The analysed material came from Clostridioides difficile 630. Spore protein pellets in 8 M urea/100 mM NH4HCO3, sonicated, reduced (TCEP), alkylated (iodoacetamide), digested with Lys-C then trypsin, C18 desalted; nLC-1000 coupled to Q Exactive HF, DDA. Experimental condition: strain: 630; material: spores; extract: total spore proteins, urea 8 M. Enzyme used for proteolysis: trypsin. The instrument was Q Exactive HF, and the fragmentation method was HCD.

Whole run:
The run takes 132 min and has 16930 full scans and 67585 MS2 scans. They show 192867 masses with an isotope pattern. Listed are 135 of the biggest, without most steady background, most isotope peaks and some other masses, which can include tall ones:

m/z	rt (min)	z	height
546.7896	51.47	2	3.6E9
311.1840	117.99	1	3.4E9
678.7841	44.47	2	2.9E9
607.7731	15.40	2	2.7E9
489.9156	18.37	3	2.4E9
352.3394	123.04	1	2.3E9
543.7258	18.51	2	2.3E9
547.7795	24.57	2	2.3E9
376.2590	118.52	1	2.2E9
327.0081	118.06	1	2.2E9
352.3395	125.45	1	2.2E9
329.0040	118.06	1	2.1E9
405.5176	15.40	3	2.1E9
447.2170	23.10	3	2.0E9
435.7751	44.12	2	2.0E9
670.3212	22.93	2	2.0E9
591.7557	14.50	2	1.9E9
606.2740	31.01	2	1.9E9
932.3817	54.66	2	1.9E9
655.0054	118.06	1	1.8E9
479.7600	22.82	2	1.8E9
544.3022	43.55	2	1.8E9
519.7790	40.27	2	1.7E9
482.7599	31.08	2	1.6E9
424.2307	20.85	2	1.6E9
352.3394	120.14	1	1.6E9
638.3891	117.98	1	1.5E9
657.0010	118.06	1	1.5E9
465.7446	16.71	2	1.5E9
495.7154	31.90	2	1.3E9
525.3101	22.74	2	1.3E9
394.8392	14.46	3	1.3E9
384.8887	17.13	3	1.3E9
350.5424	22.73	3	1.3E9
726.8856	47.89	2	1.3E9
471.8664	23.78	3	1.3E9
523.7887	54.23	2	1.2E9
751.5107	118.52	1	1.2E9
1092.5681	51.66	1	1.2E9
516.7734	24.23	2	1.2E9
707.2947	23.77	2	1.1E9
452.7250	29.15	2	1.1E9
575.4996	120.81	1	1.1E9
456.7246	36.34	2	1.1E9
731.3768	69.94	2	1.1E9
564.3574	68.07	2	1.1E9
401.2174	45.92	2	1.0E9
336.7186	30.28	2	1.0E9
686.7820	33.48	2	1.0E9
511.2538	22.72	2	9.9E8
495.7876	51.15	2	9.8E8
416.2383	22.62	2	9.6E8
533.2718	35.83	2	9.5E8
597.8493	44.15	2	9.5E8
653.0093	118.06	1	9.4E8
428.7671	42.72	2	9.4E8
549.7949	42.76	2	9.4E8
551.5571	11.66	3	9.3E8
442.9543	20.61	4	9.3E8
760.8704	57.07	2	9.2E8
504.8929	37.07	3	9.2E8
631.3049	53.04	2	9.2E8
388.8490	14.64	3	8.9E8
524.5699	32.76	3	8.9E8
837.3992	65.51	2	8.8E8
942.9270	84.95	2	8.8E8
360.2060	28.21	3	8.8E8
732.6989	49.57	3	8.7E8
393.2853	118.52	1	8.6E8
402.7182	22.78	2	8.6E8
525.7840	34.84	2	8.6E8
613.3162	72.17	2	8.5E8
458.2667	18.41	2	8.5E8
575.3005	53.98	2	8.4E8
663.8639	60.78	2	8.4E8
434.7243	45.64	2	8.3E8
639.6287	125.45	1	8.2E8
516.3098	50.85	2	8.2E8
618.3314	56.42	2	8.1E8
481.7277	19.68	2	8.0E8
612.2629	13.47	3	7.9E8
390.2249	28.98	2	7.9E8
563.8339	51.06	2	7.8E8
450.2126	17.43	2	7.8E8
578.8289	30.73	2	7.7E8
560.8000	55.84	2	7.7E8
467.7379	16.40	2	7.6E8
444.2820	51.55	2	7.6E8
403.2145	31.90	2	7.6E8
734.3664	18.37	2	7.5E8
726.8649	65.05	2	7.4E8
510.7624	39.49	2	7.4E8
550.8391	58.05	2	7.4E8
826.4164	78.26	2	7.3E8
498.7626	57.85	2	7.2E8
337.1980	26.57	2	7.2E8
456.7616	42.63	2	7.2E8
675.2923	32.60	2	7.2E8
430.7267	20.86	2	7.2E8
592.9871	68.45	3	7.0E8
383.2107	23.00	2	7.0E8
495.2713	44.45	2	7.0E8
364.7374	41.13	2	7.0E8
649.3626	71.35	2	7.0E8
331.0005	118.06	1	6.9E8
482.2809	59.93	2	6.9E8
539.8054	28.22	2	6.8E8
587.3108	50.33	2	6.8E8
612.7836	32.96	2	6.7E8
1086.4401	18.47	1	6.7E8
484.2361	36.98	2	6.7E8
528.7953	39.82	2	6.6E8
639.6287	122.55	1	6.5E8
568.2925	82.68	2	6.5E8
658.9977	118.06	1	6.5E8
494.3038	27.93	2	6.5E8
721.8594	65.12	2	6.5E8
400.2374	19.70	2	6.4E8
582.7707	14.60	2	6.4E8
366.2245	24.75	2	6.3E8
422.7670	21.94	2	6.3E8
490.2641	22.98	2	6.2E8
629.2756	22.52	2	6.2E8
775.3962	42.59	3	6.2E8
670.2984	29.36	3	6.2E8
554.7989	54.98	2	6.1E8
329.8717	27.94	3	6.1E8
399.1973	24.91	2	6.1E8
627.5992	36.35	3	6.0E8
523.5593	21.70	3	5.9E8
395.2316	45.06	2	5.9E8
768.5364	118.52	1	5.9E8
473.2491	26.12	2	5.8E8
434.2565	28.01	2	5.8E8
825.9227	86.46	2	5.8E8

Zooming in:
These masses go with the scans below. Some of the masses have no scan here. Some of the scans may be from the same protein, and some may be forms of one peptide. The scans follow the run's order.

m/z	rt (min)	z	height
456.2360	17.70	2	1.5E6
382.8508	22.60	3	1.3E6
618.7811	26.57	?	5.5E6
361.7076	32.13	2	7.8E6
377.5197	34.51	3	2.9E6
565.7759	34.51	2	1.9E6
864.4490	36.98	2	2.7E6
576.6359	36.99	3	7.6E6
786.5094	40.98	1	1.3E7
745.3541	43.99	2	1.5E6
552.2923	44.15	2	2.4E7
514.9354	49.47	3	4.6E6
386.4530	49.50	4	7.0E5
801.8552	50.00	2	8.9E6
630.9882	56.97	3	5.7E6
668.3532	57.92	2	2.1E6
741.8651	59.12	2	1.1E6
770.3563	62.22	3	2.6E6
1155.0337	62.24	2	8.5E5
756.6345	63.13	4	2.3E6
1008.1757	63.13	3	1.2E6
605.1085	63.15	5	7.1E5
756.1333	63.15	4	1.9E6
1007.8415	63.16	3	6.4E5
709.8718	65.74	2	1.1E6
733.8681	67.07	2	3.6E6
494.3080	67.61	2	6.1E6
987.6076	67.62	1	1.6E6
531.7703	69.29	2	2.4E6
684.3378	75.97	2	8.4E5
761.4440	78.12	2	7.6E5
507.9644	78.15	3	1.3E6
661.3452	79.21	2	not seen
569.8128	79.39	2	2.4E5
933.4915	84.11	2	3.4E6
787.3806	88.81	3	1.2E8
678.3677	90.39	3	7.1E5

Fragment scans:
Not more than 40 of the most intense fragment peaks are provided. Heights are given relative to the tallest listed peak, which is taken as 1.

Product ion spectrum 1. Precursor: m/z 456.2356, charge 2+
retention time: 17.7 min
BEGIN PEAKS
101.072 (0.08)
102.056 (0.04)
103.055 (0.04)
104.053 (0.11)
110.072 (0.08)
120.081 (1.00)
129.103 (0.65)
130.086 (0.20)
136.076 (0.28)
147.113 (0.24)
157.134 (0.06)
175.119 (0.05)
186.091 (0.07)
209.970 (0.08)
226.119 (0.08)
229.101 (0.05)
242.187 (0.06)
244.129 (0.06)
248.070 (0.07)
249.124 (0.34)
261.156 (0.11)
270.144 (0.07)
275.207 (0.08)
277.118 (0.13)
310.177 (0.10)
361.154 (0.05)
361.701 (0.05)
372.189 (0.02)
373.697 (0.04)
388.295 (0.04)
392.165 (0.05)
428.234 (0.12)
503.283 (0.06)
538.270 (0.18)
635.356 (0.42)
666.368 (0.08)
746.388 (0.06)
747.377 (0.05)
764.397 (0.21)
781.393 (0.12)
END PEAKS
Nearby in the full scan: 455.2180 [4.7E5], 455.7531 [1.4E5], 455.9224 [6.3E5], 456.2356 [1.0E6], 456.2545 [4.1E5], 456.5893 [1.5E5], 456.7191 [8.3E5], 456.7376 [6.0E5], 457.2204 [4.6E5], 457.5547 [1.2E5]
Assignment: FESC[Carbamidomethyl]LKK - 0.90
From: RNA polymerase sigma factor Tn916-like,CTn1-Orf4 (CD630_03590, Q18DA0)
Identified fragments: 147.113 y1+; 275.207 y2+; 388.295 y3+; 635.356 y5+; 764.397 y6+; 277.118 b2+; 129.103 y1-H2O+; 130.086 y1-NH3+; 746.388 y6-H2O+; 747.377 y6-NH3+; 373.697 y6-H2O++; 249.124 a2+; 242.187 internal LK; 248.070 internal SC[Carbamidomethyl]; 361.154 internal SC[Carbamidomethyl]L; 102.056 imm. E; 120.081 imm. F

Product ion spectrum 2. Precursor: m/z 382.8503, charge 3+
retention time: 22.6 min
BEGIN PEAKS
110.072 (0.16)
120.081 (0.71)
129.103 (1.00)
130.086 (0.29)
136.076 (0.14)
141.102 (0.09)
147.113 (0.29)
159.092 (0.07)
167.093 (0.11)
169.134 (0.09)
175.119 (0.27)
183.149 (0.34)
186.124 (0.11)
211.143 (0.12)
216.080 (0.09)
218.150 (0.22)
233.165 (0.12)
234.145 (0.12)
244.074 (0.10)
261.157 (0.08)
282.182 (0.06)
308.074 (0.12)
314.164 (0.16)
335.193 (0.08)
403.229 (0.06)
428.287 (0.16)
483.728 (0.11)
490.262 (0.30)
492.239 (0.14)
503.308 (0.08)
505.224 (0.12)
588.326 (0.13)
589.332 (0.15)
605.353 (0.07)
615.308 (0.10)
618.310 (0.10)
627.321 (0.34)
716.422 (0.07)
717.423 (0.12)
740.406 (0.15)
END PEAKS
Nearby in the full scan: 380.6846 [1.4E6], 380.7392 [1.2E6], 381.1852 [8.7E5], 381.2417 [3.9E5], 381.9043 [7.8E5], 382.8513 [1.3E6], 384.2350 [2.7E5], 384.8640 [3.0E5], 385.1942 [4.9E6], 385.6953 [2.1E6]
Assignment: VC[Carbamidomethyl]M[Oxidation]IHSLDR - 0.99
From: Pyridoxal phosphate homeostasis protein (CD630_26230, Q182V8)
Identified fragments: 175.119 y1+; 403.229 y3+; 490.262 y4+; 627.321 y5+; 314.164 y5++; 740.406 y6+; 110.072 imm. H

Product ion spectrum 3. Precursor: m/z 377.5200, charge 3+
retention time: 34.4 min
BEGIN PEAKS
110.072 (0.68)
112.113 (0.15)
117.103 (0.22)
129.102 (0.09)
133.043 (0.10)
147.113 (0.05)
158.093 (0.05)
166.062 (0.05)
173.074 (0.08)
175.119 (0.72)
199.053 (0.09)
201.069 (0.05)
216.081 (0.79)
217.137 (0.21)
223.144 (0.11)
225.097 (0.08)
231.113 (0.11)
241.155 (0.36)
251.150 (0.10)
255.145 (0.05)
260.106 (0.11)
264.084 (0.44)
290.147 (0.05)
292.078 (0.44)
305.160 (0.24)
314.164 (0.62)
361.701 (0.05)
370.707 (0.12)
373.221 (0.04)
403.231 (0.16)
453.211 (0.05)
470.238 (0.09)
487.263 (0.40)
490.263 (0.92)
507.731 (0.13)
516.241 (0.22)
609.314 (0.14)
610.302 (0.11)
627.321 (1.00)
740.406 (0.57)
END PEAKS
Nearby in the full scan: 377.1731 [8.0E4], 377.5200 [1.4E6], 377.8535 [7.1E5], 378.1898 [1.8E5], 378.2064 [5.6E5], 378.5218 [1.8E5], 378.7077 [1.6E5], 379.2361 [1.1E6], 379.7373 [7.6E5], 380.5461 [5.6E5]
Compared with scan 2, the neutral mass is about 15.99 Da lighter. The peaks in common include scan 2's y1+, y3+, y4+, y5+, y5++ and y6+.
Assignment: VC[Carbamidomethyl]MIHSLDR - 0.99
From: Pyridoxal phosphate homeostasis protein (CD630_26230, Q182V8)
Identified fragments: 175.119 y1+; 290.147 y2+; 403.231 y3+; 490.263 y4+; 627.321 y5+; 314.164 y5++; 740.406 y6+; 370.707 y6++; 516.241 y8++; 260.106 b2+; 158.093 y1-NH3+; 609.314 y5-H2O+; 305.160 y5-H2O++; 361.701 y6-H2O++; 507.731 y8-NH3++; 225.097 internal HS; 251.150 internal IH; 264.084 internal C[Carbamidomethyl]M-CO; 292.078 internal C[Carbamidomethyl]M; 453.211 internal HSLD; 110.072 imm. H; 133.043 imm. C(cam)

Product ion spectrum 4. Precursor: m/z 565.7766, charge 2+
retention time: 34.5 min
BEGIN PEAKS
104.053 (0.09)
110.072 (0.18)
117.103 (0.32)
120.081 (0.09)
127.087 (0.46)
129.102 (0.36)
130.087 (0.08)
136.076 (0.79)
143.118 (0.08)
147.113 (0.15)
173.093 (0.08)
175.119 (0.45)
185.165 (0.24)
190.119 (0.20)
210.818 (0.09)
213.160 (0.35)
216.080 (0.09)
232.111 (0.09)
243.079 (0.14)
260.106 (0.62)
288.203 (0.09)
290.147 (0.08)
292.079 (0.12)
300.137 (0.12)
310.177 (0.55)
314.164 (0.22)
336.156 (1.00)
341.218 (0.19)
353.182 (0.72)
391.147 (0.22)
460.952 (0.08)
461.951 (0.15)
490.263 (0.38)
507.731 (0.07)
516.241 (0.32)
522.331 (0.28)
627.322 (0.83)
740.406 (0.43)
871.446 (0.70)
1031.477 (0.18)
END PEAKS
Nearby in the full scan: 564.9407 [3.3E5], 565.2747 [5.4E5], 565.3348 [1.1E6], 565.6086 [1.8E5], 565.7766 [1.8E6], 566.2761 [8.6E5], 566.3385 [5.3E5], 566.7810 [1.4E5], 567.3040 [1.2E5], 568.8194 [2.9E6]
Same neutral mass as scan 3, at another charge and at about the same time. Recurring here: that scan's b2+, y1+, y2+, y4+, y5+, y5++, y6+ and y8++.
Assignment: VC[Carbamidomethyl]MIHSLDR - 0.99
From: Pyridoxal phosphate homeostasis protein (CD630_26230, Q182V8)
Identified fragments: 175.119 y1+; 290.147 y2+; 490.263 y4+; 627.322 y5+; 314.164 y5++; 740.406 y6+; 871.446 y7+; 1031.477 y8+; 516.241 y8++; 260.106 b2+; 391.147 b3+; 507.731 y8-NH3++; 232.111 a2+; 292.079 internal C[Carbamidomethyl]M; 104.053 imm. M; 110.072 imm. H

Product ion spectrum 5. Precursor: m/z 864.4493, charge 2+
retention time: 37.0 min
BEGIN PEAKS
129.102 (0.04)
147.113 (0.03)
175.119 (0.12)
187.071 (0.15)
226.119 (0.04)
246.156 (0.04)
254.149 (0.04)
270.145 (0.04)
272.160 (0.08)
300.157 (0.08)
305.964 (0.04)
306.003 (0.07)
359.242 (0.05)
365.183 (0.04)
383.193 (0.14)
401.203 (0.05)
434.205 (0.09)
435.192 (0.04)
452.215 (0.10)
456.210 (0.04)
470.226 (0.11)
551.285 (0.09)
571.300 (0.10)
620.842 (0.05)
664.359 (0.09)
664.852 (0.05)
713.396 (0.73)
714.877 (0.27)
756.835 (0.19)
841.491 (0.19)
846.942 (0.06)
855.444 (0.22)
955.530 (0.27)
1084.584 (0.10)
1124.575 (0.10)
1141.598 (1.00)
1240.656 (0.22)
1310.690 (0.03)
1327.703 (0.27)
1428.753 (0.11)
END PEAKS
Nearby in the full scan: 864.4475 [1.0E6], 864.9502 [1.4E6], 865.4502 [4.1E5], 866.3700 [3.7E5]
Assignment: EGITSVGENKPQELAR - 0.99
From: Pyridoxal phosphate homeostasis protein (CD630_26230, Q182V8)
Identified fragments: 175.119 y1+; 246.156 y2+; 359.242 y3+; 713.396 y6+; 841.491 y7+; 955.530 y8+; 1084.584 y9+; 1141.598 y10+; 571.300 y10++; 1240.656 y11+; 620.842 y11++; 1327.703 y12+; 664.359 y12++; 1428.753 y13+; 714.877 y13++; 187.071 b2+; 300.157 b3+; 401.203 b4+; 1124.575 y10-NH3+; 1310.690 y12-NH3+; 383.193 b4-H2O+; 470.226 b5-H2O+; 272.160 a3+; 855.444 precursor-H2O++; 226.119 internal PQ

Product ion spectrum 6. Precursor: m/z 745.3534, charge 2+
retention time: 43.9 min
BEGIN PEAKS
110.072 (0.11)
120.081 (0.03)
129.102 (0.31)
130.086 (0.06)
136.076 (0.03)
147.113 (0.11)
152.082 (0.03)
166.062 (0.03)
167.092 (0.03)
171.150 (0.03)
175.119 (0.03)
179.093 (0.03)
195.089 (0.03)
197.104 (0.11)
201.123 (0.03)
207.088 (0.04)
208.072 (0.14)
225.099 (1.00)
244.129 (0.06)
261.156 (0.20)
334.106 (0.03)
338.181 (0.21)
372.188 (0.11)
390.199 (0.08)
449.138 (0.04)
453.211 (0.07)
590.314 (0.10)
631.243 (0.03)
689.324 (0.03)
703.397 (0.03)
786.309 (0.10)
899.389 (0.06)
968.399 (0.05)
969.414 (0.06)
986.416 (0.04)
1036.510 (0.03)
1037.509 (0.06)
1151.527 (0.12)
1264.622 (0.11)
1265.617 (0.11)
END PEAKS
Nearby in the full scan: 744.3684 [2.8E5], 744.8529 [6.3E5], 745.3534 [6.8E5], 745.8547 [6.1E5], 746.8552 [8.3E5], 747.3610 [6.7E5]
Assignment: SHIDSMDISIENK with an M+1 precursor - 0.99
From: Thioredoxin-disulfide reductase (trxB, Q186P9)
Identified fragments: 147.113 y1+; 261.156 y2+; 390.199 y3+; 590.314 y5+; 703.397 y6+; 1036.510 y9+; 1151.527 y10+; 1264.622 y11+; 225.099 b2+; 338.181 b3+; 453.211 b4+; 786.309 b7+; 899.389 b8+; 986.416 b9+; 129.102 y1-H2O+; 130.086 y1-NH3+; 244.129 y2-NH3+; 372.188 y3-H2O+; 207.088 b2-H2O+; 197.104 a2+; 201.123 internal IS; 334.106 internal DSM; 110.072 imm. H; 1037.509 y9+ iso1; 1265.617 y11+ iso1

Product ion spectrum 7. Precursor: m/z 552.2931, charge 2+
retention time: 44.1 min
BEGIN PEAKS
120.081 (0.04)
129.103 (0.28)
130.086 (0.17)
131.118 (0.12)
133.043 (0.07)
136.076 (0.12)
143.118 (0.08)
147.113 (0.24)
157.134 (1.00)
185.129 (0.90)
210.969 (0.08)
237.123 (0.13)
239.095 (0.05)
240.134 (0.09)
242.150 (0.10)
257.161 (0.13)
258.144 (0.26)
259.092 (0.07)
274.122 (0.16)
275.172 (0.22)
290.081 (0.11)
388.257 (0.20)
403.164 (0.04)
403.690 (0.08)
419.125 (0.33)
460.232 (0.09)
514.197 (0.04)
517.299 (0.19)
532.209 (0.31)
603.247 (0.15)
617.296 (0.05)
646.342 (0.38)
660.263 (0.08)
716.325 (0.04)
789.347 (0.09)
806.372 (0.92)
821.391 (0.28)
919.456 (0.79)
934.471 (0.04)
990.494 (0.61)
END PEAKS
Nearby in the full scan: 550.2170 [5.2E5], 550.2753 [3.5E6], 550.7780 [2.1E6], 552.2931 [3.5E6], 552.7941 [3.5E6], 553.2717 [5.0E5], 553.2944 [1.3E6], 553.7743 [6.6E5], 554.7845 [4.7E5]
Assignment: IALC[Carbamidomethyl]EEIQK - 0.99
From: Pyridoxal phosphate homeostasis protein (CD630_26230, Q182V8)
Identified fragments: 147.113 y1+; 275.172 y2+; 388.257 y3+; 517.299 y4+; 646.342 y5+; 806.372 y6+; 403.690 y6++; 919.456 y7+; 460.232 y7++; 990.494 y8+; 185.129 b2+; 716.325 b6+; 129.103 y1-H2O+; 130.086 y1-NH3+; 257.161 y2-H2O+; 258.144 y2-NH3+; 789.347 y6-NH3+; 157.134 a2+; 242.150 internal IQ; 259.092 internal EE; 274.122 internal LC[Carbamidomethyl]; 290.081 internal C[Carbamidomethyl]E; 403.164 internal LC[Carbamidomethyl]E; 419.125 internal C[Carbamidomethyl]EE; 532.209 internal LC[Carbamidomethyl]EE; 133.043 imm. C(cam)

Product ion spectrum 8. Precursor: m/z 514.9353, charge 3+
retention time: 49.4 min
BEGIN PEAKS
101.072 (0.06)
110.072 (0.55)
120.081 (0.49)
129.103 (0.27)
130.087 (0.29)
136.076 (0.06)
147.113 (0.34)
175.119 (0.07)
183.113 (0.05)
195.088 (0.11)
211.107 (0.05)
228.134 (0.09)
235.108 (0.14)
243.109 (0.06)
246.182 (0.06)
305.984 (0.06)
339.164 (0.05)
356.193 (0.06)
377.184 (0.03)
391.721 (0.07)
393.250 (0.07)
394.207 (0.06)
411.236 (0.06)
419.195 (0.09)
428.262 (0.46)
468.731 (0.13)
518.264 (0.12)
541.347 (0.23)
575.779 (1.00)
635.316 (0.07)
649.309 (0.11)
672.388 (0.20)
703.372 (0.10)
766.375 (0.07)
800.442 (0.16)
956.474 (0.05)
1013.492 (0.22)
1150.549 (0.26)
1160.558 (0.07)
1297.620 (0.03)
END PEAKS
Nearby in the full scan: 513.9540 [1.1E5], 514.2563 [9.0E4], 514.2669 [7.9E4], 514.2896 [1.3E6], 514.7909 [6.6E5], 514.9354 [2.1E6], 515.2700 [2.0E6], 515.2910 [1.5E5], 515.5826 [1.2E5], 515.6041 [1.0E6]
Assignment: HGLDREEVVDFVK - 0.99
From: Pyridoxal phosphate homeostasis protein (CD630_26230, Q182V8)
Identified fragments: 147.113 y1+; 246.182 y2+; 393.250 y3+; 703.372 y12++; 195.088 b2+; 419.195 b7++; 468.731 b8++; 518.264 b9++; 1150.549 b10+; 575.779 b10++; 1297.620 b11+; 649.309 b11++; 129.103 y1-H2O+; 130.087 y1-NH3+; 110.072 imm. H; 120.081 imm. F
Looks chimeric with: LNQMLPVGR/2 at m/z 514.29, with 175.119 y1+; 228.134 b2+; 356.193 b3+; 428.262 y4+; 541.347 y5+; 672.388 y6+; 800.442 y7+

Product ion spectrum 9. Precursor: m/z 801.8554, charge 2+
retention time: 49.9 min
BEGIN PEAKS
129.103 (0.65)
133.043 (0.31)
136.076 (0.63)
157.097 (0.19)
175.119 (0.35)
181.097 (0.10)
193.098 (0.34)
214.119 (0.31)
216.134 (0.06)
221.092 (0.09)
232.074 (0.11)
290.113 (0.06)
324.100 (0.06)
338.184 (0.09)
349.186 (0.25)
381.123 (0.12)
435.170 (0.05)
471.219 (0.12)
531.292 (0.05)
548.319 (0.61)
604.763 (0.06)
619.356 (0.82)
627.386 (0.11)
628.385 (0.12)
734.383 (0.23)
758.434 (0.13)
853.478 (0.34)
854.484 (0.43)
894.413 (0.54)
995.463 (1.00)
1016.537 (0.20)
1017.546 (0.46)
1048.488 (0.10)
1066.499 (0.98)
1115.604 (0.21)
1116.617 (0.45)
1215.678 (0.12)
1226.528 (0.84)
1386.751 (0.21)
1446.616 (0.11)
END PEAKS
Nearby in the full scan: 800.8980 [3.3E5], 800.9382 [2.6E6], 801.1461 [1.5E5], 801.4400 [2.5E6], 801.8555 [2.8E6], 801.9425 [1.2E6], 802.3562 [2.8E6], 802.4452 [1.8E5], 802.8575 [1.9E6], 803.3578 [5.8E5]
Assignment: GVGYC[Carbamidomethyl]ATC[Carbamidomethyl]DAPLYR - 0.99
From: Thioredoxin-disulfide reductase (trxB, Q186P9)
Identified fragments: 175.119 y1+; 338.184 y2+; 548.319 y4+; 619.356 y5+; 734.383 y6+; 894.413 y7+; 995.463 y8+; 1066.499 y9+; 1226.528 y10+; 1446.616 y12+; 157.097 b2+; 214.119 b3+; 531.292 y4-NH3+; 1048.488 y9-H2O+; 604.763 y10-H2O++; 129.103 a2+; 193.098 internal GY-CO; 221.092 internal GY; 232.074 internal C[Carbamidomethyl]A; 324.100 internal YC[Carbamidomethyl]; 381.123 internal GYC[Carbamidomethyl]; 133.043 imm. C(cam); 136.076 imm. Y
Looks chimeric with: SKGNVVYPEPIIER/2 at m/z 800.94, with 216.134 b2+; 627.386 y5+; 853.478 y7+; 1016.537 y8+; 1115.604 y9+

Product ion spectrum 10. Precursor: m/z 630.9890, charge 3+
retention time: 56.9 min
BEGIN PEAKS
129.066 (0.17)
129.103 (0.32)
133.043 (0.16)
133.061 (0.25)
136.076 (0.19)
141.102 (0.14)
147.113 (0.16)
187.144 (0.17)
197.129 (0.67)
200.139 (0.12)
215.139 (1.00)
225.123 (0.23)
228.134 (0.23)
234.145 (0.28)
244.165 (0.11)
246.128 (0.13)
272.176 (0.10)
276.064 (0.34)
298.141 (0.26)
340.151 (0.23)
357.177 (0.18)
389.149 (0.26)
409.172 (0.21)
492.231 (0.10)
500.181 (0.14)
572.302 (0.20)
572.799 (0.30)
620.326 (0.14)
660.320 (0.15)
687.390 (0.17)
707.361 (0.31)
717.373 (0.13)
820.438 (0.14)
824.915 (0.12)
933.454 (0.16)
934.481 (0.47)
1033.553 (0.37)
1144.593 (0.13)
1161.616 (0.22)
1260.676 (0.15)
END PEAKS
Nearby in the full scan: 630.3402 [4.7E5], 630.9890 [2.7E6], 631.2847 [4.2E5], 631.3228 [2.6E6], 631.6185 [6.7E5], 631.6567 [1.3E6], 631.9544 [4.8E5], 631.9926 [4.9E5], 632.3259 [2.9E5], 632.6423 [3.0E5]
Assignment: EIDC[Carbamidomethyl]LVQVNISKEESK - 0.99
From: Pyridoxal phosphate homeostasis protein (CD630_26230, Q182V8)
Identified fragments: 147.113 y1+; 234.145 y2+; 492.231 y4+; 620.326 y5+; 707.361 y6+; 820.438 y7+; 934.481 y8+; 1033.553 y9+; 1161.616 y10+; 1260.676 y11+; 687.390 y12++; 824.915 y14++; 129.103 y1-H2O+; 1144.593 y10-NH3+; 572.302 y10-H2O++; 572.799 y10-NH3++; 225.123 b2-H2O+; 340.151 b3-H2O+; 500.181 b4-H2O+; 215.139 a2+; 200.139 internal VQ-CO; 228.134 internal VQ; 276.064 internal DC[Carbamidomethyl]; 389.149 internal IDC[Carbamidomethyl]; 133.043 imm. C(cam)

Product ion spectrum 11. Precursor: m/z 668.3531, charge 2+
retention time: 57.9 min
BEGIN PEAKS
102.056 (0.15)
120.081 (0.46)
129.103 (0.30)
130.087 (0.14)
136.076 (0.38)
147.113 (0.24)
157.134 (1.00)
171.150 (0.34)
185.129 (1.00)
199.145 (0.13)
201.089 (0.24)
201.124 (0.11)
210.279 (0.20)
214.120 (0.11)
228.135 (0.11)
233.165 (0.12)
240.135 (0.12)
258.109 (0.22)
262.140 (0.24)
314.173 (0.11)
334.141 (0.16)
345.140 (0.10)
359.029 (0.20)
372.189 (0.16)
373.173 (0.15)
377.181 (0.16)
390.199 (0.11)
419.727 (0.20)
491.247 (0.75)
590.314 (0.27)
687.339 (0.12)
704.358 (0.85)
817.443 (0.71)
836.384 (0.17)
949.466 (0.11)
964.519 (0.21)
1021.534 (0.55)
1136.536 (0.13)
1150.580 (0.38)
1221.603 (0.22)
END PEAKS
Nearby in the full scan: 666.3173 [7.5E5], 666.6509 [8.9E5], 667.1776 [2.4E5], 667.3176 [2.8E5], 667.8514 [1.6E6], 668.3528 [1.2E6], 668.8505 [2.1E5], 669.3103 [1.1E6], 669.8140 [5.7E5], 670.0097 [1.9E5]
Assignment: IAEGFINVTQDK with an M+1 precursor - 0.99
From: ATP hydrolase epsilon chain (atpC1, Q180W6)
Identified fragments: 147.113 y1+; 262.140 y2+; 390.199 y3+; 491.247 y4+; 590.314 y5+; 704.358 y6+; 817.443 y7+; 964.519 y8+; 1021.534 y9+; 1150.580 y10+; 1221.603 y11+; 185.129 b2+; 314.173 b3+; 129.103 y1-H2O+; 130.087 y1-NH3+; 372.189 y3-H2O+; 373.173 y3-NH3+; 687.339 y6-NH3+; 157.134 a2+; 201.089 internal AE; 201.124 internal VT; 214.120 internal NV; 228.135 internal IN; 258.109 internal AEG; 334.141 internal EGF; 345.140 internal TQD; 102.056 imm. E; 120.081 imm. F

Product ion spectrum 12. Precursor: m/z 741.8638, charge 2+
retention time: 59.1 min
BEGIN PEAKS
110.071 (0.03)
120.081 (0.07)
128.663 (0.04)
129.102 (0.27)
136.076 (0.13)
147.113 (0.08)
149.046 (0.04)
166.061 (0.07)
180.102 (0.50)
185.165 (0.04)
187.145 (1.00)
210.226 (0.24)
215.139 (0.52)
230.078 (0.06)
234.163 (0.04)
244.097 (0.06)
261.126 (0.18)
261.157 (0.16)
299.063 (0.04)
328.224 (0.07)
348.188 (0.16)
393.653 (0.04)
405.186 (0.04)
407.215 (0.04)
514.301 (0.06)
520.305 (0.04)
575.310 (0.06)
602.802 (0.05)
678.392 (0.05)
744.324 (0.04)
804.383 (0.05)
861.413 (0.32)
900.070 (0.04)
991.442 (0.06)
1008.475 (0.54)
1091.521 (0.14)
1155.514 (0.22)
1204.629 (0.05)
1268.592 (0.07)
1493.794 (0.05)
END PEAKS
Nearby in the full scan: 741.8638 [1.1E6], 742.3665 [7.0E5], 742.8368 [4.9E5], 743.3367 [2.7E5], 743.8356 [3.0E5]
Assignment: TIIM[Oxidation]FGNDNLSNK - 0.99
From: Thioredoxin-disulfide reductase (trxB, Q186P9)
Identified fragments: 147.113 y1+; 261.157 y2+; 348.188 y3+; 575.310 y5+; 804.383 y7+; 861.413 y8+; 1008.475 y9+; 1155.514 y10+; 1268.592 y11+; 215.139 b2+; 328.224 b3+; 129.102 y1-H2O+; 991.442 y9-NH3+; 187.145 a2+; 230.078 internal ND; 261.126 internal IM[Oxidation]; 120.081 imm. F

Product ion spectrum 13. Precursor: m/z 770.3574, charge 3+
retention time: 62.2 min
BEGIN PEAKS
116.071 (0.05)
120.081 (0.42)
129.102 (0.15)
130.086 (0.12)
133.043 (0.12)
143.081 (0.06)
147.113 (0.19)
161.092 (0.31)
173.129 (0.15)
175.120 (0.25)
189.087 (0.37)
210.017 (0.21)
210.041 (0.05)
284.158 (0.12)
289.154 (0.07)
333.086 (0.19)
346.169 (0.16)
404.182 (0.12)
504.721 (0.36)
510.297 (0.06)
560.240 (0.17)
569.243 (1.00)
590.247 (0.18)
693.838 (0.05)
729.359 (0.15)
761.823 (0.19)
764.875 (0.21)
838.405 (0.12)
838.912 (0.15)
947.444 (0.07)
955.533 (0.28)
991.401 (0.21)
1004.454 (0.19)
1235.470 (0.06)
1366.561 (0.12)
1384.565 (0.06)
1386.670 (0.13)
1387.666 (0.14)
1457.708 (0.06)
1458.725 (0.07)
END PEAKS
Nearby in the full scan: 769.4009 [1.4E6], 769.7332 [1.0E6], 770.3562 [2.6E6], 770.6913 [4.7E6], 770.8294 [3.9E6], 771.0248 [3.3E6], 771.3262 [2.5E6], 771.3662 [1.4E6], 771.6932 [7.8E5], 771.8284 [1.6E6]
Assignment: TSIDGC[Carbamidomethyl]FAAGDC[Carbamidomethyl]VGKPYSYIK - 0.90
From: Thioredoxin-disulfide reductase (trxB, Q186P9)
Identified fragments: 147.113 y1+; 510.297 y4+; 955.533 y8+; 1386.670 y12+; 693.838 y12++; 1457.708 y13+; 729.359 y13++; 764.875 y14++; 838.405 y15++; 1004.454 y18++; 189.087 b2+; 129.102 y1-H2O+; 130.086 y1-NH3+; 284.158 b3-H2O+; 761.823 b15-NH3++; 161.092 a2+; 143.081 internal AA; 333.086 internal DGC[Carbamidomethyl]; 120.081 imm. F; 133.043 imm. C(cam); 838.912 y15++ iso1; 1387.666 y12+ iso1

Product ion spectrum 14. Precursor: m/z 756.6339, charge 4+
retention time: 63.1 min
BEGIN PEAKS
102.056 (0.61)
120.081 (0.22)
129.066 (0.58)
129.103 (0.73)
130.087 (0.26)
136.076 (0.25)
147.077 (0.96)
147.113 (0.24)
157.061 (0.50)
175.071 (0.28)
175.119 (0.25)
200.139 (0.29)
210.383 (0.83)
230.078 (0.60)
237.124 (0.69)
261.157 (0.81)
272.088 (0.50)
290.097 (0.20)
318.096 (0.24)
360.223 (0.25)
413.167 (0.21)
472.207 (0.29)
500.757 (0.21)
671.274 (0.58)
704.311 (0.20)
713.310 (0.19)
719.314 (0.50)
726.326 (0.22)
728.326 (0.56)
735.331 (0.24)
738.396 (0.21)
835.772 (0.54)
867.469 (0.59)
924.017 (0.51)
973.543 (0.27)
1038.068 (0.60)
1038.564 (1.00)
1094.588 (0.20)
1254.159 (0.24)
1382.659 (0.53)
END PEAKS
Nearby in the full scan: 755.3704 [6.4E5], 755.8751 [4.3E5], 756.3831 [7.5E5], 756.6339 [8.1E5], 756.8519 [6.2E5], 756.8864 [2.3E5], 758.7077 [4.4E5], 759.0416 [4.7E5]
Assignment: SSDNLDDSIEVIHDRPVQIDGDKLVNK with an M+2 precursor - 0.85
From: Thioredoxin-disulfide reductase (trxB, Q186P9)
Identified fragments: 147.113 y1+; 261.157 y2+; 360.223 y3+; 867.469 y15++; 924.017 y16++; 973.543 y17++; 1038.068 y18++; 1094.588 y19++; 835.772 y22+++; 175.071 b2+; 290.097 b3+; 129.103 y1-H2O+; 130.087 y1-NH3+; 157.061 b2-H2O+; 272.088 b3-H2O+; 704.311 b13-H2O++; 147.077 a2+; 230.078 internal DN; 318.096 internal DDS; 102.056 imm. E; 1038.564 y18++ iso1

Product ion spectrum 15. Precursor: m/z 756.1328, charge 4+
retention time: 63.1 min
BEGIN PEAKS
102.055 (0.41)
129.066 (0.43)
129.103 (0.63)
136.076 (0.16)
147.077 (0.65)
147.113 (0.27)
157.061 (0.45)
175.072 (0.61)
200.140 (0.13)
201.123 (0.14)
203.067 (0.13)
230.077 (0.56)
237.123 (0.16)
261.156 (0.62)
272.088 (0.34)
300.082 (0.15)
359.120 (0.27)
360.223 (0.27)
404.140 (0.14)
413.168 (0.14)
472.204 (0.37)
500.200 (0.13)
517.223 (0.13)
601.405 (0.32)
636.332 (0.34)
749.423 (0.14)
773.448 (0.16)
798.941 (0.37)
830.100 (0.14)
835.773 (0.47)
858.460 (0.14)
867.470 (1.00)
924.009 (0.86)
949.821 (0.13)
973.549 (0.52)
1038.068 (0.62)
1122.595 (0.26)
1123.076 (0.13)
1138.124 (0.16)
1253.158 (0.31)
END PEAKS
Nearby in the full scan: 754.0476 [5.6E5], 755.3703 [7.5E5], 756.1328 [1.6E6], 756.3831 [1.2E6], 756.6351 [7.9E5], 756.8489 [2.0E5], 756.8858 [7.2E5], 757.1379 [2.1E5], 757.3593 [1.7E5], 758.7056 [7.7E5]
Assignment: SSDNLDDSIEVIHDRPVQIDGDKLVNK - 0.99
From: Thioredoxin-disulfide reductase (trxB, Q186P9)
Identified fragments: 147.113 y1+; 261.156 y2+; 360.223 y3+; 601.405 y5+; 773.448 y7+; 798.941 y14++; 867.470 y15++; 924.009 y16++; 973.549 y17++; 1038.068 y18++; 1138.124 y20++; 1253.158 y22++; 835.773 y22+++; 949.821 y25+++; 175.072 b2+; 404.140 b4+; 517.223 b5+; 129.103 y1-H2O+; 858.460 y15-H2O++; 157.061 b2-H2O+; 272.088 b3-H2O+; 500.200 b5-NH3+; 147.077 a2+; 201.123 internal SI; 203.067 internal SD; 230.077 internal DN; 102.055 imm. E

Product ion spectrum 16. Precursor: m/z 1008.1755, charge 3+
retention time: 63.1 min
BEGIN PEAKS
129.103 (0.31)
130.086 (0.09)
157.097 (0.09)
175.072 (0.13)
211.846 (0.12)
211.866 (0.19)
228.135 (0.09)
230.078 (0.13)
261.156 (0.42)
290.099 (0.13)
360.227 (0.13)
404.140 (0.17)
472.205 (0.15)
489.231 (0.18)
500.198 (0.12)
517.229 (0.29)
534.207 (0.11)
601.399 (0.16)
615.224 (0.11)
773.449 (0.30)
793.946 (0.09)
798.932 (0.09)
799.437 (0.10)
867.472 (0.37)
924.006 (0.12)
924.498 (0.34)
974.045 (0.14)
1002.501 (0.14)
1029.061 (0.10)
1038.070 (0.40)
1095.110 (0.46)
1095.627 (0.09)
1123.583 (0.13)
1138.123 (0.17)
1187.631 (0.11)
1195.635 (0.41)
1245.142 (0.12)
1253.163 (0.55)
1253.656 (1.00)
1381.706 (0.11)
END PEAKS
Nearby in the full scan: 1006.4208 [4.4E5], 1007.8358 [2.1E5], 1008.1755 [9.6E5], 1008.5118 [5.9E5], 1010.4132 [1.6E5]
Assignment: SSDNLDDSIEVIHDRPVQIDGDKLVNK with an M+1 precursor - 0.99
From: Thioredoxin-disulfide reductase (trxB, Q186P9)
Identified fragments: 261.156 y2+; 360.227 y3+; 601.399 y5+; 773.449 y7+; 798.932 y14++; 867.472 y15++; 924.006 y16++; 1038.070 y18++; 1138.123 y20++; 1195.635 y21++; 1253.163 y22++; 175.072 b2+; 290.099 b3+; 404.140 b4+; 517.229 b5+; 129.103 y1-H2O+; 130.086 y1-NH3+; 1029.061 y18-H2O++; 500.198 b5-NH3+; 615.224 b6-NH3+; 489.231 a5+; 228.135 internal NL; 230.078 internal DN; 799.437 y14++ iso1; 1253.656 y22++ iso1

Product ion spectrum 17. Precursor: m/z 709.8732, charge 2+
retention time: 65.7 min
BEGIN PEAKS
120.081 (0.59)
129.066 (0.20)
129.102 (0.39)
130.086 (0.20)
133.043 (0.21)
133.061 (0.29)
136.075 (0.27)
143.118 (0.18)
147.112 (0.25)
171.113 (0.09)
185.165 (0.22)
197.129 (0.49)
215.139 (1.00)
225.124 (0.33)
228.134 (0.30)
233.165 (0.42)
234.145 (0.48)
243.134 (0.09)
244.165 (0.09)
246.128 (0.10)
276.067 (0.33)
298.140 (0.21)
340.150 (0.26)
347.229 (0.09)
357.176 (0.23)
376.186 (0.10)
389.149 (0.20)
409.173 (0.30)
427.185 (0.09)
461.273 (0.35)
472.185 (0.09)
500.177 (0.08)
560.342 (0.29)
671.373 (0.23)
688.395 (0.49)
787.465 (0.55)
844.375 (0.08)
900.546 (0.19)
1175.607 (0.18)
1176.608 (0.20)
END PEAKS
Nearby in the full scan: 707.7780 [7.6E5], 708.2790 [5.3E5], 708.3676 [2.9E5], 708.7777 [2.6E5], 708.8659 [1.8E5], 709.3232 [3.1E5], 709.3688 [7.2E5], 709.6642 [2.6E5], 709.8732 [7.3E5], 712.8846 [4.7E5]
Assignment: EIDC[Carbamidomethyl]LVQVNISK with an M+1 precursor - 0.99
From: Pyridoxal phosphate homeostasis protein (CD630_26230, Q182V8)
Identified fragments: 147.112 y1+; 234.145 y2+; 347.229 y3+; 461.273 y4+; 560.342 y5+; 688.395 y6+; 787.465 y7+; 900.546 y8+; 1175.607 y10+; 243.134 b2+; 129.102 y1-H2O+; 130.086 y1-NH3+; 671.373 y6-NH3+; 225.124 b2-H2O+; 340.150 b3-H2O+; 500.177 b4-H2O+; 215.139 a2+; 228.134 internal VQ; 276.067 internal DC[Carbamidomethyl]; 389.149 internal IDC[Carbamidomethyl]; 133.043 imm. C(cam); 1176.608 y10+ iso1

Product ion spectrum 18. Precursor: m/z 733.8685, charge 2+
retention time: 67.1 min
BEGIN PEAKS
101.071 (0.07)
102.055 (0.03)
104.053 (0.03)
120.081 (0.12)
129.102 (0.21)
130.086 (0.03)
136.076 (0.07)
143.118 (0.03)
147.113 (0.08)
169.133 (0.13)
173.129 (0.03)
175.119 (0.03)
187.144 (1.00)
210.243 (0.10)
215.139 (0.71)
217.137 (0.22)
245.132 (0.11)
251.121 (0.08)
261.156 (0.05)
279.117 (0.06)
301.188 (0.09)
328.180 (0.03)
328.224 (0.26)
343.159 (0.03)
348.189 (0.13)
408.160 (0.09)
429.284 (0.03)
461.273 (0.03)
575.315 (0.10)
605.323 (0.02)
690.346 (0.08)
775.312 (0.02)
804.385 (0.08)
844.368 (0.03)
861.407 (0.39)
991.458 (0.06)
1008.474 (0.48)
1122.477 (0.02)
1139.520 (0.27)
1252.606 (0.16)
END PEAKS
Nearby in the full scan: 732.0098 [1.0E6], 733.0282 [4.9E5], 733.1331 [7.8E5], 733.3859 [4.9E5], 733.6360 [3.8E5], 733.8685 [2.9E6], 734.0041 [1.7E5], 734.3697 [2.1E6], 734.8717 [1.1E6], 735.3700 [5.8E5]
Relative to scan 12, the neutral mass is about 15.99 Da lighter. Recurring here: scan 12's b3+, y1+, y2+, y3+, y5+, y7+, y8+ and y9+. Shifted by that mass: that scan's y10+ to 1139.520, y11+ to 1252.606.
Assignment: TIIMFGNDNLSNK - 0.99
From: Thioredoxin-disulfide reductase (trxB, Q186P9)
Identified fragments: 147.113 y1+; 261.156 y2+; 348.189 y3+; 461.273 y4+; 575.315 y5+; 690.346 y6+; 804.385 y7+; 861.407 y8+; 1008.474 y9+; 1139.520 y10+; 1252.606 y11+; 215.139 b2+; 328.224 b3+; 129.102 y1-H2O+; 130.086 y1-NH3+; 991.458 y9-NH3+; 187.144 a2+; 217.137 internal IM-CO; 245.132 internal IM; 251.121 internal MF-CO; 279.117 internal MF; 343.159 internal DNL; 104.053 imm. M; 120.081 imm. F

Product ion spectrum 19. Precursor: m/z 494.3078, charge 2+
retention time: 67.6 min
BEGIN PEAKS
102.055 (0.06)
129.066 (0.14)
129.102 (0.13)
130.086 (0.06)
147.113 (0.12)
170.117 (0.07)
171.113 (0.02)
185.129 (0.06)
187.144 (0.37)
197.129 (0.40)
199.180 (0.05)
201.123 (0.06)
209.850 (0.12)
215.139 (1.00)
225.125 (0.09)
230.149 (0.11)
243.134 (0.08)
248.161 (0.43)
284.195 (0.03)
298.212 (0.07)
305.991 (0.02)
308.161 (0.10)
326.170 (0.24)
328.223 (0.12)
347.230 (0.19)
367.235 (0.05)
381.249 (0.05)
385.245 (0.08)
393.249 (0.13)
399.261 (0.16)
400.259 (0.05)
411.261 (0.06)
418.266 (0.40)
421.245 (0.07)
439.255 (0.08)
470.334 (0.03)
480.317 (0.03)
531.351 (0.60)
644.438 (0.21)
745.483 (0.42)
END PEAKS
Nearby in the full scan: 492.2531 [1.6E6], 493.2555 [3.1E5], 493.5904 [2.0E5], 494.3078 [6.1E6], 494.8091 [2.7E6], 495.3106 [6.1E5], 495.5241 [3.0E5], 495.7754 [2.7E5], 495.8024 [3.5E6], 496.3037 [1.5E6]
Assignment: EITLLAVTK - 0.99
From: Pyridoxal phosphate homeostasis protein (CD630_26230, Q182V8)
Identified fragments: 147.113 y1+; 248.161 y2+; 347.230 y3+; 418.266 y4+; 531.351 y5+; 644.438 y6+; 745.483 y7+; 243.134 b2+; 129.102 y1-H2O+; 130.086 y1-NH3+; 230.149 y2-H2O+; 400.259 y4-H2O+; 201.123 y4-NH3++; 225.125 b2-H2O+; 326.170 b3-H2O+; 439.255 b4-H2O+; 102.055 a1+; 215.139 a2+; 171.113 internal AV; 185.129 internal LA; 284.195 internal LAV; 298.212 internal LLA; 328.223 internal ITL; 385.245 internal LAVT; 399.261 internal TLLA

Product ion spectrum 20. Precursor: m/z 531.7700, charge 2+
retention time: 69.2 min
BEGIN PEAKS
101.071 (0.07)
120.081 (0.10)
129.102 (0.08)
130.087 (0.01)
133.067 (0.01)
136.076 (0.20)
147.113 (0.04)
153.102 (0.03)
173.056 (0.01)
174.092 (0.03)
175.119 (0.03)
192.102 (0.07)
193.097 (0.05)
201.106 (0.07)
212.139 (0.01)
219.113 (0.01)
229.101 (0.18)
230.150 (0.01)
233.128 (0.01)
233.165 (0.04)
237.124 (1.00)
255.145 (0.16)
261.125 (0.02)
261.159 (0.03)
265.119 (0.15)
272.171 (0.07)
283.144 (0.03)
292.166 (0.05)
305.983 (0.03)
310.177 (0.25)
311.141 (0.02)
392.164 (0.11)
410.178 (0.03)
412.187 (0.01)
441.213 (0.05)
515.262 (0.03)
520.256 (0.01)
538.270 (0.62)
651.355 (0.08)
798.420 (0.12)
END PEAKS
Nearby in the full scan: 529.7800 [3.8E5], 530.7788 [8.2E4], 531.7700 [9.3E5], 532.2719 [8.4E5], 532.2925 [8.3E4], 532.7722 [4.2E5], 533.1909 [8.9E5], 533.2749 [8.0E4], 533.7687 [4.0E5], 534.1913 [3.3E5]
Assignment: TYFIPMYK - 0.99
From: Thioredoxin-disulfide reductase (trxB, Q186P9)
Identified fragments: 147.113 y1+; 310.177 y2+; 441.213 y3+; 538.270 y4+; 651.355 y5+; 798.420 y6+; 265.119 b2+; 412.187 b3+; 129.102 y1-H2O+; 130.087 y1-NH3+; 292.166 y2-H2O+; 520.256 y4-H2O+; 261.125 y4-NH3++; 237.124 a2+; 201.106 internal PM-CO; 229.101 internal PM; 233.165 internal FI-CO; 261.159 internal FI; 283.144 internal YF-CO; 311.141 internal YF; 392.164 internal PMY; 120.081 imm. F; 136.076 imm. Y

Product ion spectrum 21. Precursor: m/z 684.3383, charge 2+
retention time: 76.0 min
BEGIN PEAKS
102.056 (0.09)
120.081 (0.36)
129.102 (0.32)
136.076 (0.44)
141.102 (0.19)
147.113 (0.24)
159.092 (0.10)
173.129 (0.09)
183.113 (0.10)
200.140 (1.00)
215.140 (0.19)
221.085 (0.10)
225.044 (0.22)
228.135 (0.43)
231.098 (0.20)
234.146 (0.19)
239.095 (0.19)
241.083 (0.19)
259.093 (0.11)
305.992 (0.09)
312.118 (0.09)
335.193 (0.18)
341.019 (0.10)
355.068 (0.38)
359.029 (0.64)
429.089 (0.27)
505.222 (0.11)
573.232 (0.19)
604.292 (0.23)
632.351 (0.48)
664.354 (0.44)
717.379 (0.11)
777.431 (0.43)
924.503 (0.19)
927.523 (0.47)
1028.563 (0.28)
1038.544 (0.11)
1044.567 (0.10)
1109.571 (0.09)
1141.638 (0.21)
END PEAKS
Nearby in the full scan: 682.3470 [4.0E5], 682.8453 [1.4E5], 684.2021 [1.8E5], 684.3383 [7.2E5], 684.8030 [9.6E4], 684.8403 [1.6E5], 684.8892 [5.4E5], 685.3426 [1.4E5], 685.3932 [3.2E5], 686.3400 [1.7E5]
Assignment: EEANFLSELTSK - 0.99
From: Thioredoxin-disulfide reductase (trxB, Q186P9)
Identified fragments: 147.113 y1+; 234.146 y2+; 335.193 y3+; 664.354 y6+; 777.431 y7+; 924.503 y8+; 1038.544 y9+; 1109.571 y10+; 259.093 b2+; 129.102 y1-H2O+; 241.083 b2-H2O+; 312.118 b3-H2O+; 573.232 b5-H2O+; 102.056 a1+; 231.098 a2+; 120.081 imm. F

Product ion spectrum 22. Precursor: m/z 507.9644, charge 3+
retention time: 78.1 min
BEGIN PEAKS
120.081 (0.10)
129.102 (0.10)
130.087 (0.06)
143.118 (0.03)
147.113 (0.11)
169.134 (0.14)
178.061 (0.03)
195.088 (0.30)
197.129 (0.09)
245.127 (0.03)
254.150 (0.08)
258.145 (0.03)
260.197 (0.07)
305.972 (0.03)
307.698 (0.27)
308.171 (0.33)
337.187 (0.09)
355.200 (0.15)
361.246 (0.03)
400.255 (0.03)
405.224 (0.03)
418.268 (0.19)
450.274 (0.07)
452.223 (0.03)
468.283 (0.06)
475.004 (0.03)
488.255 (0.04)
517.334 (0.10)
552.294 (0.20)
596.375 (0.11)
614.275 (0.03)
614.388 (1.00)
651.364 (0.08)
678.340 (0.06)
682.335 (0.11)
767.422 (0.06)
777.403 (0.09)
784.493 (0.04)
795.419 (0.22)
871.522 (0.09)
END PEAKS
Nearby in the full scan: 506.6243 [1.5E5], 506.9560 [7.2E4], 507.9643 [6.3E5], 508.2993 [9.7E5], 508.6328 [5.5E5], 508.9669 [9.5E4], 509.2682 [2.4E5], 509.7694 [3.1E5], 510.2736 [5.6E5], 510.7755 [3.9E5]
Assignment: GHIPFVSGIPVGTLK - 0.99
From: ATP hydrolase epsilon chain (atpC1, Q180W6)
Identified fragments: 147.113 y1+; 260.197 y2+; 361.246 y3+; 418.268 y4+; 517.334 y5+; 614.388 y6+; 307.698 y6++; 784.493 y8+; 871.522 y9+; 195.088 b2+; 308.171 b3+; 405.224 b4+; 552.294 b5+; 651.364 b6+; 795.419 b8+; 129.102 y1-H2O+; 130.087 y1-NH3+; 400.255 y4-H2O+; 596.375 y6-H2O+; 777.403 b8-H2O+; 767.422 a8+; 169.134 internal PV-CO; 197.129 internal PV; 245.127 internal PF; 254.150 internal PVG; 258.145 internal SGI; 355.200 internal SGIP; 468.283 internal PVGTL; 488.255 internal PFVSG; 120.081 imm. F

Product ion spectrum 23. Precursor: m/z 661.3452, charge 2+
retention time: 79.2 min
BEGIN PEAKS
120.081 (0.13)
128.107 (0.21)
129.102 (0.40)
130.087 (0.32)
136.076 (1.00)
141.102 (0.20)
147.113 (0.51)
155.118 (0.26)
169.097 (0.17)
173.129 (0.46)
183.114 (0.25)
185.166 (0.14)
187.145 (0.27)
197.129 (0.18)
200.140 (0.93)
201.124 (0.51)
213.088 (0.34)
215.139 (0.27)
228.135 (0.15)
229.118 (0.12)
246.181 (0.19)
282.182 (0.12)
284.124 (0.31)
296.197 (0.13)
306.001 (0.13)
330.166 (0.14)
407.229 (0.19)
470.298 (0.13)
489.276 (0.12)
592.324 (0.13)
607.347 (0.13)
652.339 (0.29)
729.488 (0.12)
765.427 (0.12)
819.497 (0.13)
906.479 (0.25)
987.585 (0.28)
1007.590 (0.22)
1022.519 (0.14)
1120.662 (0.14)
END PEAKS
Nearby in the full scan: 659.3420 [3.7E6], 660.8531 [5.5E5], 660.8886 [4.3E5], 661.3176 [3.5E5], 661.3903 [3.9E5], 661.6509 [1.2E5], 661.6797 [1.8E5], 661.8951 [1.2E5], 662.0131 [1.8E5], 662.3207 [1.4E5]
Assignment: not identified

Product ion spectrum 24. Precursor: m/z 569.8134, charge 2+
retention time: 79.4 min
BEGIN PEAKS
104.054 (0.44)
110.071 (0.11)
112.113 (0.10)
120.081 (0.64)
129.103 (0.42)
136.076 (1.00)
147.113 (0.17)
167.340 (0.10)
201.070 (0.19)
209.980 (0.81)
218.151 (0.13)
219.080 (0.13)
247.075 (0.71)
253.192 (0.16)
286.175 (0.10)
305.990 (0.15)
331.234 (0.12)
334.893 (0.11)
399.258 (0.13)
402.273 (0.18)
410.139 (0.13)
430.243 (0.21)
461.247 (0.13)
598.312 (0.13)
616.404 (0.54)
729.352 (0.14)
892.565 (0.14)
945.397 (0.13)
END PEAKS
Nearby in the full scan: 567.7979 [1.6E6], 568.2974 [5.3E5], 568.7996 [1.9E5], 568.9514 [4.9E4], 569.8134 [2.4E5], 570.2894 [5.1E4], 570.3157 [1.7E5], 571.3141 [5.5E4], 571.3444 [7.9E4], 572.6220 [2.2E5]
Assignment: MDYLTIALAK - 0.99
From: ATP phosphoribosyltransferase (hisG, Q18C67)
Identified fragments: 147.113 y1+; 218.151 y2+; 331.234 y3+; 402.273 y4+; 616.404 y6+; 247.075 b2+; 410.139 b3+; 129.103 y1-H2O+; 219.080 a2+; 286.175 internal TIA; 104.054 imm. M; 136.076 imm. Y

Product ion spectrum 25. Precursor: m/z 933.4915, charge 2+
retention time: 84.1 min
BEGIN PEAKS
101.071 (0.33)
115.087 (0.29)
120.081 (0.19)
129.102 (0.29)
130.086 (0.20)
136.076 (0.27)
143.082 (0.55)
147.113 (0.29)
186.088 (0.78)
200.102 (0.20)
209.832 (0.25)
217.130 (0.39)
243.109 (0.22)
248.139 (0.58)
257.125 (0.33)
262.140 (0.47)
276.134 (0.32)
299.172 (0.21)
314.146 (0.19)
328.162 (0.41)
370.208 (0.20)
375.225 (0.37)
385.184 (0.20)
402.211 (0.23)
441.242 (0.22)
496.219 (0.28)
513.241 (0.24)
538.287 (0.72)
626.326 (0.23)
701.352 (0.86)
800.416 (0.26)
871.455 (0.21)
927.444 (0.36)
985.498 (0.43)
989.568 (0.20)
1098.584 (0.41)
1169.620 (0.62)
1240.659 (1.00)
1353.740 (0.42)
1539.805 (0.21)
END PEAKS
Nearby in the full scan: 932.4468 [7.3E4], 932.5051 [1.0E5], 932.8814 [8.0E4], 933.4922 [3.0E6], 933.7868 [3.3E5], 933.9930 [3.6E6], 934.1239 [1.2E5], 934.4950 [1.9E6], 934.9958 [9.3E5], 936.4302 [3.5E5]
Assignment: AAGQGQIAALNAVYYLDK - 0.99
From: Thioredoxin-disulfide reductase (trxB, Q186P9)
Identified fragments: 147.113 y1+; 262.140 y2+; 375.225 y3+; 538.287 y4+; 701.352 y5+; 800.416 y6+; 871.455 y7+; 985.498 y8+; 1098.584 y9+; 1169.620 y10+; 1240.659 y11+; 1353.740 y12+; 143.082 b2+; 200.102 b3+; 328.162 b4+; 385.184 b5+; 513.241 b6+; 626.326 b7+; 129.102 y1-H2O+; 130.086 y1-NH3+; 496.219 b6-NH3+; 115.087 a2+; 186.088 internal GQ; 243.109 internal GQG; 257.125 internal AGQ; 299.172 internal GQI; 314.146 internal QGQ; 370.208 internal GQIA; 101.071 imm. Q; 136.076 imm. Y

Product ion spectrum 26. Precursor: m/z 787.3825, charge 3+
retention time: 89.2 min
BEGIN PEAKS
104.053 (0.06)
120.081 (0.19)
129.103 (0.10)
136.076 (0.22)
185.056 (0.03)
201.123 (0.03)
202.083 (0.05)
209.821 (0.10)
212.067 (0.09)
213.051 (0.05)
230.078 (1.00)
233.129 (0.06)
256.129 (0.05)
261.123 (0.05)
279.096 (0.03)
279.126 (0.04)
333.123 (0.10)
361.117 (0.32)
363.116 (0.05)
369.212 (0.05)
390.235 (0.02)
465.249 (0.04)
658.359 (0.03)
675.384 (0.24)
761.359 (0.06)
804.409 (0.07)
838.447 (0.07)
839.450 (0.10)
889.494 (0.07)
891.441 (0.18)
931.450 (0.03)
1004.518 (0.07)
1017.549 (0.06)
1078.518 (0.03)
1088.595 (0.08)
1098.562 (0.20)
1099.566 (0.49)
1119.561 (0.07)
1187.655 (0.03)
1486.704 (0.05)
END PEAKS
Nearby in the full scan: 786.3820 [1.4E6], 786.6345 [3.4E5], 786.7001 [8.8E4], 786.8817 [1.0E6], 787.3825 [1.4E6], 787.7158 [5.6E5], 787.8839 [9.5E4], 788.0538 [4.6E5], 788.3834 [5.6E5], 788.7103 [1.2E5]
Assignment: APSIDNYLGFYDISGDELKDK - 0.99
From: Thioredoxin-disulfide reductase (trxB, Q186P9)
Identified fragments: 390.235 y3+; 804.409 y7+; 891.441 y8+; 1004.518 y9+; 1119.561 y10+; 1486.704 y13+; 256.129 b3+; 369.212 b4+; 931.450 b9+; 1078.518 b10+; 129.103 y1-H2O+; 120.081 imm. F; 136.076 imm. Y
Looks chimeric with: DNMIPYYPLGNFK/2 at m/z 786.38, with 230.078 b2+; 361.117 b3+; 675.384 y6+; 838.447 y7+; 1098.562 y9+

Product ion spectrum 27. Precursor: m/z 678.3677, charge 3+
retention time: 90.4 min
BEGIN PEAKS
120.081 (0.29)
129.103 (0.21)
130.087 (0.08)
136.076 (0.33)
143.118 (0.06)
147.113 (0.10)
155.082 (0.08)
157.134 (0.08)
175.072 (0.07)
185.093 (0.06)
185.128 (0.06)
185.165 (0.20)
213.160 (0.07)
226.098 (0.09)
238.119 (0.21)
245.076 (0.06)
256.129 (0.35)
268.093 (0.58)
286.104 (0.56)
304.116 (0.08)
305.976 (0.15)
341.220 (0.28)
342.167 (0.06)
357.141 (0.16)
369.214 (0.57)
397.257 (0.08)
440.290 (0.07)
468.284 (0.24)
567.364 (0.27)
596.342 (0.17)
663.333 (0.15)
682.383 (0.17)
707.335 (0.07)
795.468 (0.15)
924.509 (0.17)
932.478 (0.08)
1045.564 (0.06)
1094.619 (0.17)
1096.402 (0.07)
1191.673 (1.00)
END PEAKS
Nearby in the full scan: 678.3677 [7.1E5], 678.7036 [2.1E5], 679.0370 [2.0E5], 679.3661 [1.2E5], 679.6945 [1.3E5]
Assignment: DSTAPSALVPGIEIDGIHIK - 0.90
From: Thioredoxin-disulfide reductase (trxB, Q186P9)
Identified fragments: 147.113 y1+; 397.257 y3+; 567.364 y5+; 682.383 y6+; 795.468 y7+; 924.509 y8+; 1094.619 y10+; 1191.673 y11+; 596.342 y11++; 304.116 b3+; 129.103 y1-H2O+; 130.087 y1-NH3+; 286.104 b3-H2O+; 357.141 b4-H2O+; 175.072 a2+; 155.082 internal PG; 157.134 internal AL-CO; 185.093 internal PS; 185.128 internal AL; 185.165 internal LV-CO; 213.160 internal LV; 238.119 internal APS-H2O; 256.129 internal APS; 369.214 internal PSAL; 468.284 internal PSALV

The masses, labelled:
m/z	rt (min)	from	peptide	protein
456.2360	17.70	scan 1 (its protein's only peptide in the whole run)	FESC[Carbamidomethyl]LKK	RNA polymerase sigma factor Tn916-like,CTn1-Orf4 (Q18DA0) (rests on one peptide)
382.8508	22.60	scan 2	VC[Carbamidomethyl]M[Oxidation]IHSLDR	Pyridoxal phosphate homeostasis protein (Q182V8)
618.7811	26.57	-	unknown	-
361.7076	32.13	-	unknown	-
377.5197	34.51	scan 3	VC[Carbamidomethyl]MIHSLDR	Pyridoxal phosphate homeostasis protein (Q182V8)
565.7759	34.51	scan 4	VC[Carbamidomethyl]MIHSLDR	Pyridoxal phosphate homeostasis protein (Q182V8)
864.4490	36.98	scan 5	EGITSVGENKPQELAR	Pyridoxal phosphate homeostasis protein (Q182V8)
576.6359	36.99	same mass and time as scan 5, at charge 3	EGITSVGENKPQELAR	Pyridoxal phosphate homeostasis protein (Q182V8)
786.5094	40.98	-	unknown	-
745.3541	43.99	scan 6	SHIDSMDISIENK with an M+1 precursor	trxB
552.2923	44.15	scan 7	IALC[Carbamidomethyl]EEIQK	Pyridoxal phosphate homeostasis protein (Q182V8)
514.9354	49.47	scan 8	HGLDREEVVDFVK	Pyridoxal phosphate homeostasis protein (Q182V8)
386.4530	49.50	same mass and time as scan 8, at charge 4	HGLDREEVVDFVK	Pyridoxal phosphate homeostasis protein (Q182V8)
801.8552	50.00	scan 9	GVGYC[Carbamidomethyl]ATC[Carbamidomethyl]DAPLYR	trxB
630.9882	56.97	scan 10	EIDC[Carbamidomethyl]LVQVNISKEESK	Pyridoxal phosphate homeostasis protein (Q182V8)
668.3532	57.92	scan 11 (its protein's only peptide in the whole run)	IAEGFINVTQDK with an M+1 precursor	atpC1 (rests on one peptide)
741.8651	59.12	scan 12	TIIM[Oxidation]FGNDNLSNK	trxB
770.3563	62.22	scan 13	TSIDGC[Carbamidomethyl]FAAGDC[Carbamidomethyl]VGKPYSYIK	trxB
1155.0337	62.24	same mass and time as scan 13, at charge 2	TSIDGC[Carbamidomethyl]FAAGDC[Carbamidomethyl]VGKPYSYIK	trxB
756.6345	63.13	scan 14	SSDNLDDSIEVIHDRPVQIDGDKLVNK with an M+2 precursor	trxB
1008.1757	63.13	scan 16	SSDNLDDSIEVIHDRPVQIDGDKLVNK with an M+1 precursor	trxB
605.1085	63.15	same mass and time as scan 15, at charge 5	SSDNLDDSIEVIHDRPVQIDGDKLVNK	trxB
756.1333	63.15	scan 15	SSDNLDDSIEVIHDRPVQIDGDKLVNK	trxB
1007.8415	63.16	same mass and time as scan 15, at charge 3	SSDNLDDSIEVIHDRPVQIDGDKLVNK	trxB
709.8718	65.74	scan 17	EIDC[Carbamidomethyl]LVQVNISK with an M+1 precursor	Pyridoxal phosphate homeostasis protein (Q182V8)
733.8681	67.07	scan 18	TIIMFGNDNLSNK	trxB
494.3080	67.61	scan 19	EITLLAVTK	Pyridoxal phosphate homeostasis protein (Q182V8)
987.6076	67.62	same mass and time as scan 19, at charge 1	EITLLAVTK	Pyridoxal phosphate homeostasis protein (Q182V8)
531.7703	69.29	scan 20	TYFIPMYK	trxB
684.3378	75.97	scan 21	EEANFLSELTSK	trxB
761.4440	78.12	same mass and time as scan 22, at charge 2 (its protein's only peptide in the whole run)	GHIPFVSGIPVGTLK	atpC1 (rests on one peptide)
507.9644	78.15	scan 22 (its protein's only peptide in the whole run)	GHIPFVSGIPVGTLK	atpC1 (rests on one peptide)
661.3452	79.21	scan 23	unknown	-
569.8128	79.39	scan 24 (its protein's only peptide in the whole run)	MDYLTIALAK	hisG (rests on one peptide)
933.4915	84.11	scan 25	AAGQGQIAALNAVYYLDK	trxB
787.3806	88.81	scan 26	APSIDNYLGFYDISGDELKDK	trxB
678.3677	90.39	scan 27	DSTAPSALVPGIEIDGIHIK	trxB

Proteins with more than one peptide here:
- Scans 2, 3, 4, 5, 7, 8, 10, 17 and 19: 7 peptides of Pyridoxal phosphate homeostasis protein (CD630_26230, Q182V8). These scans cover residues 31-39, 52-67, 96-113 and 121-149 of its 237 residues.
- Scans 6, 9, 12, 13, 14, 15, 16, 18, 20, 21, 25, 26 and 27: 10 peptides of Thioredoxin-disulfide reductase (trxB, Q186P9). These scans cover residues 30-42, 46-66, 69-81, 129-142, 157-176, 183-209, 227-246 and 253-291 of its 295 residues.
- Scans 11 and 22: 2 peptides of ATP hydrolase epsilon chain (atpC1, Q180W6). These scans cover residues 38-52 and 64-75 of its 86 residues.